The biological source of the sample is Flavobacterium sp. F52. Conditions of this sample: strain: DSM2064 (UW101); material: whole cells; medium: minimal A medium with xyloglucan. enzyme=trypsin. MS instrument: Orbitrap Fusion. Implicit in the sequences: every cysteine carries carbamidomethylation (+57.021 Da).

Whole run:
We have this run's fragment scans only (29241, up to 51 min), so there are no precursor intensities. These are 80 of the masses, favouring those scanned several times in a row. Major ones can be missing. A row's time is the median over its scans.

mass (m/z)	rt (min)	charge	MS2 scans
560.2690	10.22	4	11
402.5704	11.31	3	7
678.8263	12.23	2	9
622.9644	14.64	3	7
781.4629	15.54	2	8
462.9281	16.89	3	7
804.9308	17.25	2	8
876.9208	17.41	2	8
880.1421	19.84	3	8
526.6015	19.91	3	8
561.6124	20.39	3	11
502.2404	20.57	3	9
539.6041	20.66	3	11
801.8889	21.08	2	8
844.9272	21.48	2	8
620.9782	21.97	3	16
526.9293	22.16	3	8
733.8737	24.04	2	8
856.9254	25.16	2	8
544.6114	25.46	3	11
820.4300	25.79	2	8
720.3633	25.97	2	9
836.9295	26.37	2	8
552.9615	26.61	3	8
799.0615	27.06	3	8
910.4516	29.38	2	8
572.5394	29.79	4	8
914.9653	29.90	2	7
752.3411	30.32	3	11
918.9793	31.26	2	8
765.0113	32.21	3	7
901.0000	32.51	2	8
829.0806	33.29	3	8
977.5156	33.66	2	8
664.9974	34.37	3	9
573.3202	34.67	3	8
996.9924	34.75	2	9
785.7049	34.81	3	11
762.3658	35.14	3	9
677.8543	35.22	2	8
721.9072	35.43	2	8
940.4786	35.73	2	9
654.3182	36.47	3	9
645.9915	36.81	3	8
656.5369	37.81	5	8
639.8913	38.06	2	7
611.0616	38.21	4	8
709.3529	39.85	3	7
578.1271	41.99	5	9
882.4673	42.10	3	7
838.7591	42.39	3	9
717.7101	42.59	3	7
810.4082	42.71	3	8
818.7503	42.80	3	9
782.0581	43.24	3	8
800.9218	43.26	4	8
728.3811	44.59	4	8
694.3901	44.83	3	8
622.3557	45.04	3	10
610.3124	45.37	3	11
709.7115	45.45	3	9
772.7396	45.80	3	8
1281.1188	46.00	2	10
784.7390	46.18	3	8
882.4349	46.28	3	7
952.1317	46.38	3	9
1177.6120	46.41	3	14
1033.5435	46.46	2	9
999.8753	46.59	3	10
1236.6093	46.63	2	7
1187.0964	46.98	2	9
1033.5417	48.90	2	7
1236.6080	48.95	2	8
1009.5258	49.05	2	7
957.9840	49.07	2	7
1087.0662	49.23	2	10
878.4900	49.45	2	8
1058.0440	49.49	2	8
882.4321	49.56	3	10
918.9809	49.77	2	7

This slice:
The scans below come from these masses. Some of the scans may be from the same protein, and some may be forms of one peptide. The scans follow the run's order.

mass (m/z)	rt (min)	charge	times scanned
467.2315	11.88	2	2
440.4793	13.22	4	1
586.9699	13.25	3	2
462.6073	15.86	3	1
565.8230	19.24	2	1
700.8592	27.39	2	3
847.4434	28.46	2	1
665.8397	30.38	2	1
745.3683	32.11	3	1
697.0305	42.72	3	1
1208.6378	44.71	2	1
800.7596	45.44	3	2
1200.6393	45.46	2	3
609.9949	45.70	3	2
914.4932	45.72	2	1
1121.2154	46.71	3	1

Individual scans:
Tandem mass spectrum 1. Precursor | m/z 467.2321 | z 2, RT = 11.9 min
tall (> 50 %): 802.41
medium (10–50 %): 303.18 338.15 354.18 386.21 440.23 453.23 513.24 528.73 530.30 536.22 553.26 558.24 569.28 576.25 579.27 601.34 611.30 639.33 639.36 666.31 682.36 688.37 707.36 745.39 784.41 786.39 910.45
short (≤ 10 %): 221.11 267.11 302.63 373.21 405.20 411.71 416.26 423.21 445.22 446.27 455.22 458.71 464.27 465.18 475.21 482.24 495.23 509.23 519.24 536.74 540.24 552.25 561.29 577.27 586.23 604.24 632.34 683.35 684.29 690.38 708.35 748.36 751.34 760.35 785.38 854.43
Best hit: MGGSANIQR (very high, 99%)
What each peak is: 802.41 [y8], 745.39 [y7], 601.34 [y5], 530.30 [y4], 688.37 [y6], 303.18 [y2], 784.41 [y8-H2O], 416.26 [y3], 458.71 [parent-NH3²⁺], 785.38 [y8-NH3]

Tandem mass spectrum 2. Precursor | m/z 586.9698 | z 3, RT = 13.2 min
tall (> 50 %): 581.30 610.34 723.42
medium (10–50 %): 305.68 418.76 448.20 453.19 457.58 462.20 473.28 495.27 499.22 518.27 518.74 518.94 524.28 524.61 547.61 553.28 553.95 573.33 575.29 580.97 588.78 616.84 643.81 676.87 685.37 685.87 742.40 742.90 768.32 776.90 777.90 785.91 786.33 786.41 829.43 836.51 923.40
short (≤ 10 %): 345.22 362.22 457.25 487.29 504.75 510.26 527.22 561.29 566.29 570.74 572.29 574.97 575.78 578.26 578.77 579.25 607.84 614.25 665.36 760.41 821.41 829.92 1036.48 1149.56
Best hit: TSSNHSATHLLHQGLR (very high, 99%)
What each peak is: 610.34 [y5], 723.42 [y6], 581.30 [parent-NH3³⁺], 616.84 [y11²⁺], 580.97 [parent-H2O³⁺], 786.41 [y14²⁺ isotope], 553.28 [y15³⁺], 785.91 [y14²⁺], 462.20 [b9²⁺], 836.51 [y7], 473.28 [y4], 685.87 [y12²⁺ isotope], 518.74 [b10²⁺], 524.61 [y14³⁺ isotope], 685.37 [y12²⁺], 575.29 [b11²⁺], 524.28 [y14³⁺], 742.90 [y13²⁺ isotope], 495.27 [y13³⁺], 418.76 [y7²⁺], 786.33 [b8], 305.68 [y5²⁺], 776.90 [y14-H2O²⁺], 643.81 [b12²⁺], 923.40 [b9], 573.33 [y10²⁺], 499.22 [a5], 676.87 [y12-NH3²⁺], 829.43 [y15²⁺], 742.40 [y13²⁺], 768.32 [b8-H2O], 453.19 [b9-H2O²⁺], 607.84 [y11-H2O²⁺], 362.22 [y6²⁺], 487.29 [y8²⁺], 614.25 [b6], 527.22 [b5], 1036.48 [b10], 345.22 [y3], 1149.56 [b11]

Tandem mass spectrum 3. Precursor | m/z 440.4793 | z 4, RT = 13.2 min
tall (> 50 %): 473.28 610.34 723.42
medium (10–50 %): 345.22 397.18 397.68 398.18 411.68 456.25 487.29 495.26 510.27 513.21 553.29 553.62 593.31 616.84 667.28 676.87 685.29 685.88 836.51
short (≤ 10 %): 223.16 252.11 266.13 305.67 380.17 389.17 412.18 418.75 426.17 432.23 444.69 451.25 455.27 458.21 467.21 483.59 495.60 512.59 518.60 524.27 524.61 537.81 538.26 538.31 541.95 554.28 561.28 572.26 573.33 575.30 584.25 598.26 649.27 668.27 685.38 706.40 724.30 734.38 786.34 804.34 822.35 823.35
Same neutral mass as scan 2, at another charge and at about the same time. Shared peaks include scan 2's y7²⁺, y8²⁺, y10²⁺, y11²⁺, y12²⁺, y13³⁺, y14³⁺ and y15³⁺.
Best hit: TSSNHSATHLLHQGLR (very high, 99%)
What each peak is: 610.34 [y5], 723.42 [y6], 473.28 [y4], 616.84 [y11²⁺], 836.51 [y7], 487.29 [y8²⁺], 553.62 [y15³⁺ isotope], 553.29 [y15³⁺], 345.22 [y3], 593.31 [y5-NH3], 456.25 [y4-NH3], 685.29 [b7], 667.28 [b7-H2O], 397.18 [internal HSAT], 495.26 [y13³⁺], 685.88 [y12²⁺ isotope], 676.87 [y12-NH3²⁺], 426.17 [internal SSNH], 418.75 [y7²⁺], 685.38 [y12²⁺], 706.40 [y6-NH3], 524.61 [y14³⁺ isotope], 573.33 [y10²⁺], 305.67 [y5²⁺], 524.27 [y14³⁺], 537.81 [y9²⁺], 266.13 [internal HQ], 252.11 [internal NH], 786.34 [b8]

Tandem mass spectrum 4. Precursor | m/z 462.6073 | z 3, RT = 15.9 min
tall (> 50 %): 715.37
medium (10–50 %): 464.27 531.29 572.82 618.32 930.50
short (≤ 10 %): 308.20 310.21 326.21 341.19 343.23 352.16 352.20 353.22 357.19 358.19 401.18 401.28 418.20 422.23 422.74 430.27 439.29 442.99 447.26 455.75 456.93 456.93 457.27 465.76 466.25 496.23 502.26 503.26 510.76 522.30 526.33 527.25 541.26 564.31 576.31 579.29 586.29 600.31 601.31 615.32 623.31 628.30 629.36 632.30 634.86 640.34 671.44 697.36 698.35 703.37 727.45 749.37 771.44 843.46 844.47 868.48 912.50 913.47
Best hit: KITISKPSIENR (very high, 99%)
What each peak is: 715.37 [y6], 618.32 [y5], 930.50 [y8], 572.82 [y10²⁺], 531.29 [y4], 358.19 [y6²⁺], 843.46 [y7], 418.20 [y3], 697.36 [y6-H2O], 698.35 [y6-NH3], 629.36 [y11²⁺], 522.30 [y9²⁺], 465.76 [y8²⁺], 913.47 [y8-NH3], 430.27 [internal TISK], 422.23 [y7²⁺], 541.26 [internal PSIEN], 439.29 [b4-NH3], 671.44 [b6], 564.31 [y10-NH3²⁺], 326.21 [b3-NH3], 600.31 [y5-H2O], 401.18 [y3-NH3], 912.50 [y8-H2O], 526.33 [b5-NH3], 343.23 [b3], 456.93 [parent-NH3³⁺]

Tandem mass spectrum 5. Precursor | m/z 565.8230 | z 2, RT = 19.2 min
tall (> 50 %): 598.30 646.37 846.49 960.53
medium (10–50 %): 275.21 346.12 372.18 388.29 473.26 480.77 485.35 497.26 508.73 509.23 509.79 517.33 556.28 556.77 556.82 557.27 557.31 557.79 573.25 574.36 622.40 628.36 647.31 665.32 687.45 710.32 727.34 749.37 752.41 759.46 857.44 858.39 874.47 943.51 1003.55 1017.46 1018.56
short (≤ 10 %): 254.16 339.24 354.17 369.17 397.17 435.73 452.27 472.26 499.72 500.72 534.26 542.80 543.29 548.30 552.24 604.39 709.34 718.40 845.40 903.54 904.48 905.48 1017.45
Best hit: GLNSIEELKK (very high, 99%)
What each peak is: 846.49 [y7], 646.37 [y5], 960.53 [y8], 759.46 [y6], 480.77 [y8²⁺], 557.31 [parent-NH3²⁺], 943.51 [y8-NH3], 517.33 [y4], 628.36 [y5-H2O], 372.18 [internal IEE], 388.29 [y3], 556.82 [parent-H2O²⁺], 472.26 [y8-NH3²⁺], 354.17 [b4-H2O]

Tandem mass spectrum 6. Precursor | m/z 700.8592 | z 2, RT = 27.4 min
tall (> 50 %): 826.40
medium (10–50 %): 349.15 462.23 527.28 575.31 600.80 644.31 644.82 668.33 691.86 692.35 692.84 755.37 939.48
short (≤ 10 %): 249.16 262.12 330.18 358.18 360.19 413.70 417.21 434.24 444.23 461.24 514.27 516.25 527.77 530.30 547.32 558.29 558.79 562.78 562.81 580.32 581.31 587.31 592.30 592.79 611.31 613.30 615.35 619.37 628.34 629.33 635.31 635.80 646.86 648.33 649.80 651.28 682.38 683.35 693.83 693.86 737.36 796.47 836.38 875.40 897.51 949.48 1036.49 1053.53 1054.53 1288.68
Best hit: LSFNIASSYKDR (very high, 99%)
What each peak is: 826.40 [y7], 755.37 [y6], 462.23 [b4], 600.80 [y10²⁺], 692.35 [parent-NH3²⁺], 644.82 [y11²⁺ isotope], 644.31 [y11²⁺], 691.86 [parent-H2O²⁺], 575.31 [b5], 939.48 [y8], 527.28 [y9²⁺], 668.33 [y5], 349.15 [internal SFN], 1054.53 [y9 isotope], 1053.53 [y9], 444.23 [b4-H2O], 434.24 [a4], 461.24 [y8-H2O²⁺], 635.80 [y11-NH3²⁺], 330.18 [b3-H2O], 628.34 [b6-H2O], 629.33 [b6-NH3], 547.32 [a5], 1036.49 [y9-NH3], 635.31 [y11-H2O²⁺], 558.29 [b5-NH3], 737.36 [y6-H2O], 413.70 [y7²⁺]

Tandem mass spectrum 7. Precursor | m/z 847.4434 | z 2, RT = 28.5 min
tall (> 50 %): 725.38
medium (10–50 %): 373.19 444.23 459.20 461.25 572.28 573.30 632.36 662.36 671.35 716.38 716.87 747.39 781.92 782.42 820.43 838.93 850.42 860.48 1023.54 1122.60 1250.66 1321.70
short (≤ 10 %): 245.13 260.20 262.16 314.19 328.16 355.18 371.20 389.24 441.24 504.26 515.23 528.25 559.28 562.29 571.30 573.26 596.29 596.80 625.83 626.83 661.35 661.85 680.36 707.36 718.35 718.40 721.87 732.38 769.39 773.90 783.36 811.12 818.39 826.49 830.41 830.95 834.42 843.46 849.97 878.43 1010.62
Best hit: MIQAQVYIDKDELK (very high, 99%)
What each peak is: 725.38 [y12²⁺], 1023.54 [y8], 373.19 [b3], 716.87 [y12-NH3²⁺], 572.28 [b5], 444.23 [b4], 671.35 [b6], 838.93 [parent-NH3²⁺], 632.36 [y5], 1122.60 [y9], 747.39 [y6], 860.48 [y7], 782.42 [y13²⁺ isotope], 781.92 [y13²⁺], 716.38 [y12-H2O²⁺], 1321.70 [y11], 662.36 [y11²⁺ 2nd isotope], 1250.66 [y10], 661.85 [y11²⁺ isotope], 260.20 [y2], 834.42 [b7], 661.35 [y11²⁺], 355.18 [b3-H2O], 625.83 [y10²⁺], 504.26 [y4], 328.16 [internal QAQ], 389.24 [y3], 245.13 [b2]

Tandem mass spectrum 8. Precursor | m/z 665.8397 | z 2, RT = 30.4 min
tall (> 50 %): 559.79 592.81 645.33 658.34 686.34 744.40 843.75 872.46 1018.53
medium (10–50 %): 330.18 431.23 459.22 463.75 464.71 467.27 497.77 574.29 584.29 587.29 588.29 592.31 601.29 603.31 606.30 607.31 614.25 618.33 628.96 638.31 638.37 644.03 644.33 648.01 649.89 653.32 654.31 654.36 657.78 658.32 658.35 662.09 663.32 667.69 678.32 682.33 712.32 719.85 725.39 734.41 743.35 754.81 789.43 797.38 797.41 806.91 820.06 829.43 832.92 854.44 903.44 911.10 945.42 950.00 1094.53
Best hit: FPDVQVAVDANR (high, 90%)
What each peak is: 645.33 [y6], 744.40 [y7], 872.46 [y8], 686.34 [b6], 459.22 [b4], 854.44 [y8-H2O], 574.29 [y5], 587.29 [b5], 592.31 [y11²⁺], 431.23 [a4]

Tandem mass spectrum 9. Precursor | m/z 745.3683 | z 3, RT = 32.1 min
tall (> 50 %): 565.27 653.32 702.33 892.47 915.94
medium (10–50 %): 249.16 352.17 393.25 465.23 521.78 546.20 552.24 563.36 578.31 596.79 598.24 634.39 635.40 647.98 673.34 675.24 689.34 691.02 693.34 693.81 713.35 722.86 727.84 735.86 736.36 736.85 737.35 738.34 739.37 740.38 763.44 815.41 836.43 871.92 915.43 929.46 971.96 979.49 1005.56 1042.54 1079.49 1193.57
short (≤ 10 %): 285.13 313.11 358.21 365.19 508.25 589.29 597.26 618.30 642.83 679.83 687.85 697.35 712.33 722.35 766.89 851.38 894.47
Best hit: YLKSDEDVEILNIHGEGFR (very high, 99%)
What each peak is: 702.33 [y6], 653.32 [b11²⁺], 565.27 [y5], 915.94 [y16²⁺ isotope], 915.43 [y16²⁺], 929.46 [y8], 979.49 [y17²⁺], 691.02 [y18³⁺], 736.36 [b6], 578.31 [y10²⁺], 815.41 [y7], 465.23 [y8²⁺], 521.78 [y9²⁺], 1042.54 [y9], 596.79 [b10²⁺], 739.37 [parent-H2O³⁺], 1079.49 [b9], 871.92 [y15²⁺], 249.16 [a2], 851.38 [b7], 766.89 [b13²⁺], 365.19 [internal NIH], 589.29 [b5-H2O], 642.83 [y11²⁺], 508.25 [y4]

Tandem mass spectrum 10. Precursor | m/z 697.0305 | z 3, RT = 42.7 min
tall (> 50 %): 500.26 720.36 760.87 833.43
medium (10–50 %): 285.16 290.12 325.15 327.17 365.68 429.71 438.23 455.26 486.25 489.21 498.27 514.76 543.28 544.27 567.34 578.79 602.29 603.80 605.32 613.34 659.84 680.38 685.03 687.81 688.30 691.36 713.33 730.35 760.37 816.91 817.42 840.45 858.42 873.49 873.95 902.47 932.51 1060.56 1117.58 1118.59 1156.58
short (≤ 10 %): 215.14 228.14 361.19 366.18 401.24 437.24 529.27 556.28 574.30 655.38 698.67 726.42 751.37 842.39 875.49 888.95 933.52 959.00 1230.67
Best hit: not identified
Several fragments fit a peptide of similar m/z: MSAAQLQQIGGAVLDAATTNK, 3+, precursor 696.70. Ions: 290.12 [b3], 489.21 [b5], 602.29 [b6], 605.32 [y6], 720.36 [y7], 730.35 [b7], 833.43 [y8], 858.42 [b8], 932.51 [y9], 1060.56 [y11], 1117.58 [y12], 1156.58 [b12], 1230.67 [y13]

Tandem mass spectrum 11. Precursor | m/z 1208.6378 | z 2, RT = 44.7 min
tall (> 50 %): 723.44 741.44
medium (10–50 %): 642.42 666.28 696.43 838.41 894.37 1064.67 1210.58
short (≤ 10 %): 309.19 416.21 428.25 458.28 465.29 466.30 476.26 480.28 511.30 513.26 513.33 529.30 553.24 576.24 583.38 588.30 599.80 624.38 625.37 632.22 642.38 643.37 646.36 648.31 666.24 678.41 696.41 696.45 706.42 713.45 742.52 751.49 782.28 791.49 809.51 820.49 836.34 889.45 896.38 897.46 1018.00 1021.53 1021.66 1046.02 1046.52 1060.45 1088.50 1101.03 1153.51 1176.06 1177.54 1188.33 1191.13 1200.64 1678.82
Best hit: LVLGTGTVPILPDFVDLNEM[+15.9949]EK (high, 90%)
What each peak is: 741.44 [b8], 723.44 [b8-H2O], 1064.67 [b11], 894.37 [y7], 666.28 [y5], 838.41 [y14²⁺], 713.45 [a8], 1046.52 [y19²⁺ isotope], 624.38 [b7-H2O], 466.30 [b5-H2O], 642.38 [b7], 1046.02 [y19²⁺], 820.49 [b9-H2O]

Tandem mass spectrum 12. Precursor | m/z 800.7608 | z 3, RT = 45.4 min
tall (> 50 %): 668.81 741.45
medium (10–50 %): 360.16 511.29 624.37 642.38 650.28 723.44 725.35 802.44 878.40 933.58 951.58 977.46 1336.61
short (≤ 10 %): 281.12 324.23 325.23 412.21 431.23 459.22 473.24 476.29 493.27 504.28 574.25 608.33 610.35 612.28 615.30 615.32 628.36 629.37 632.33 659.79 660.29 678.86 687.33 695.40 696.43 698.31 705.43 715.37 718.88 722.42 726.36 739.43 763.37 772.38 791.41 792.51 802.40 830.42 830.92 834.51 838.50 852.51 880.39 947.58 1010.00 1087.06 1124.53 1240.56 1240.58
Compared with scan 11, this peptide measures about 16.00 Da lighter. The peaks in common include scan 11's b7 and b8. Shifted by that mass, divided by the ion's charge: scan 11's y5 to 650.28, y14²⁺ to 830.42.
Best hit: LVLGTGTVPILPDFVDLNEMEK (high, 90%)
What each peak is: 668.81 [y11²⁺], 741.45 [b8], 723.44 [b8-H2O], 878.40 [y7], 624.37 [b7-H2O], 977.46 [y8], 725.35 [y12²⁺], 642.38 [b7], 951.58 [b10], 650.28 [y5], 1336.61 [y11], 933.58 [b10-H2O], 763.37 [y6], 830.92 [y14²⁺ isotope], 660.29 [y11-NH3²⁺], 838.50 [b9], 574.25 [internal PDFVD], 830.42 [y14²⁺], 324.23 [internal PIL], 473.24 [internal LPDF], 687.33 [internal PDFVDL], 659.79 [y11-H2O²⁺], 1124.53 [y9]
Probable co-eluting peptide: YVGSGFSVGLQGSVNK, 2+, precursor 799.91. Ions: 504.28 [y5], 632.33 [y6], 698.31 [b7], 802.44 [y8]

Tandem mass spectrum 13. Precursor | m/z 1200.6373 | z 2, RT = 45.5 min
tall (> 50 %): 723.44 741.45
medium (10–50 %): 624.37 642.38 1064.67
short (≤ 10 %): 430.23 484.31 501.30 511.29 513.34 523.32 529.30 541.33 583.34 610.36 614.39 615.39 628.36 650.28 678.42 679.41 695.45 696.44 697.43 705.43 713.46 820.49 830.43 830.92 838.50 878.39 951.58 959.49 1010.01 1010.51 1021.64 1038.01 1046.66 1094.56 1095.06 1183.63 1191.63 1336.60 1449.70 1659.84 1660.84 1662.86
Same neutral mass as scan 12, at another charge and at about the same time. The peaks in common include that scan's b7, b8, b9, b10, y5, y7, y11 and y14²⁺.
Best hit: LVLGTGTVPILPDFVDLNEMEK (very high, 99%)
What each peak is: 741.45 [b8], 723.44 [b8-H2O], 642.38 [b7], 624.37 [b7-H2O], 1064.67 [b11], 1095.06 [y20²⁺ isotope], 1336.60 [y11], 713.46 [a8], 951.58 [b10], 1191.63 [parent-H2O²⁺], 484.31 [b5], 1094.56 [y20²⁺], 1660.84 [y14 isotope], 650.28 [y5], 1659.84 [y14], 1038.01 [y19²⁺], 541.33 [b6], 878.39 [y7], 1046.66 [b11-H2O], 838.50 [b9], 830.43 [y14²⁺], 523.32 [b6-H2O], 820.49 [b9-H2O], 1449.70 [y12]

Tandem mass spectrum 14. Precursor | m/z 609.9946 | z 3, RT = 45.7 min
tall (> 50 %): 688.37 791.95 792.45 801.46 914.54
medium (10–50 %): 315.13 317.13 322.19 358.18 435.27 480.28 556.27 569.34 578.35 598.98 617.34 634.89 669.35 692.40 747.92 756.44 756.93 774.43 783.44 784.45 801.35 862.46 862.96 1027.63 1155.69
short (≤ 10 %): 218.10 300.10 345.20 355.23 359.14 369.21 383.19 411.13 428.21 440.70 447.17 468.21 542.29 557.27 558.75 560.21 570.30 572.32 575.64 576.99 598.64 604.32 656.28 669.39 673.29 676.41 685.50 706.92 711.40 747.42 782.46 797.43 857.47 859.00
Best hit: NMAQDIQLLIAHLGYK (very high, 99%)
What each peak is: 792.45 [y14²⁺ isotope], 801.46 [y7], 791.95 [y14²⁺], 688.37 [y6], 914.54 [y8], 617.34 [y5], 756.93 [y13²⁺ isotope], 1027.63 [y9], 756.44 [y13²⁺], 315.13 [internal AQD], 692.40 [y12²⁺], 747.92 [y13-NH3²⁺], 634.89 [y11²⁺], 435.27 [internal LIAH], 783.44 [y14-NH3²⁺], 801.35 [b7], 317.13 [b3], 578.35 [y10²⁺], 480.28 [y4], 1155.69 [y10], 673.29 [b6], 560.21 [b5], 747.42 [y13-H2O²⁺], 355.23 [internal IQL], 218.10 [a2], 428.21 [internal AQDI], 300.10 [b3-NH3], 857.47 [y15²⁺], 604.32 [parent-NH3³⁺]

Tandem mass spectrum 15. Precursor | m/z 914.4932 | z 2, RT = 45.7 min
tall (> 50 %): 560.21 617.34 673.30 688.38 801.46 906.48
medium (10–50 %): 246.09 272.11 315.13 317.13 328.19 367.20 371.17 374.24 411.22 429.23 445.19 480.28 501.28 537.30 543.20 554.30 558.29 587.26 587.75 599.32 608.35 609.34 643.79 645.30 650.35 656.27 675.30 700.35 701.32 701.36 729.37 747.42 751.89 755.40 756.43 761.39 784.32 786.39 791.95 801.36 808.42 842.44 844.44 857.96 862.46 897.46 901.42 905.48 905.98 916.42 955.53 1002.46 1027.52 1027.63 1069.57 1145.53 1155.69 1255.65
Same neutral mass as scan 14, in a different charge state and at about the same time. Recurring here: that scan's y4, y5, y6, y7, y9, y10, y13²⁺ and y14²⁺.
Best hit: NMAQDIQLLIAHLGYK (very high, 99%)
What each peak is: 688.38 [y6], 801.46 [y7], 906.48 [parent-NH3²⁺ isotope], 560.21 [b5], 673.30 [b6], 617.34 [y5], 905.98 [parent-NH3²⁺], 791.95 [y14²⁺], 1155.69 [y10], 1027.63 [y9], 801.36 [b7], 756.43 [y13²⁺], 367.20 [y3], 905.48 [parent-H2O²⁺], 480.28 [y4], 246.09 [b2], 445.19 [b4], 317.13 [b3], 656.27 [b6-NH3], 1027.52 [b9], 315.13 [internal AQD], 784.32 [b7-NH3], 747.42 [y13-H2O²⁺], 645.30 [a6]
Probable co-eluting peptide: DVLTFGQNLSFAYINK, 2+, precursor 915.47. Ions: 328.19 [b3], 374.24 [y3], 429.23 [b4], 537.30 [y4], 755.40 [y6], 761.39 [b7], 842.44 [y7], 1069.57 [y9]

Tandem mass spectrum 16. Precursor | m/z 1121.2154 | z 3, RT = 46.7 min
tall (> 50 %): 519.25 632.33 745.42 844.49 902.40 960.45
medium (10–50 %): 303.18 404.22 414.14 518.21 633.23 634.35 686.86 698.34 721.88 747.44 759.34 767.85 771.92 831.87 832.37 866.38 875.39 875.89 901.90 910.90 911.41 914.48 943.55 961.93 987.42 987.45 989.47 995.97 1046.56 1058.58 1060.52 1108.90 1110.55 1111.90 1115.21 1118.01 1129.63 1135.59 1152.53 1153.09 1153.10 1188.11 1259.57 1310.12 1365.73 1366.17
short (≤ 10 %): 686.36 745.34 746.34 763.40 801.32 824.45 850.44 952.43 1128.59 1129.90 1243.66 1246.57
Best hit: QNMGSDPASVAFDTLQSAVAQNADVVIIDTAGR (very high, 99%)
What each peak is: 519.25 [y5], 632.33 [y6], 745.42 [y7], 844.49 [y8], 633.23 [b6], 1115.21 [parent-H2O³⁺], 987.42 [b10], 721.88 [y14²⁺], 914.48 [y18²⁺], 404.22 [y4], 518.21 [b5], 1188.11 [y23²⁺], 943.55 [y9], 686.86 [y13²⁺ isotope], 414.14 [b4-NH3], 303.18 [y3], 1058.58 [y10], 1129.63 [y11], 801.32 [b8], 850.44 [y17²⁺], 686.36 [y13²⁺], 1243.66 [y12]

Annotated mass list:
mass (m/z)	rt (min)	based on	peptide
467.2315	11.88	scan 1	MGGSANIQR
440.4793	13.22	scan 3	TSSNHSATHLLHQGLR
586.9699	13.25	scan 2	TSSNHSATHLLHQGLR
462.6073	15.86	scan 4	KITISKPSIENR
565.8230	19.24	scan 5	GLNSIEELKK
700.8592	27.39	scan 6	LSFNIASSYKDR
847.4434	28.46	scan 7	MIQAQVYIDKDELK
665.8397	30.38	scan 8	FPDVQVAVDANR
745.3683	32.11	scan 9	YLKSDEDVEILNIHGEGFR
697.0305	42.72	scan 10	unlabelled
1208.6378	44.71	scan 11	LVLGTGTVPILPDFVDLNEM[+15.9949]EK
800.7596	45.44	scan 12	LVLGTGTVPILPDFVDLNEMEK
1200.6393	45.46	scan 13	LVLGTGTVPILPDFVDLNEMEK
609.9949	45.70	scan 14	NMAQDIQLLIAHLGYK
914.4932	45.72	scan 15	NMAQDIQLLIAHLGYK
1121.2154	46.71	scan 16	QNMGSDPASVAFDTLQSAVAQNADVVIIDTAGR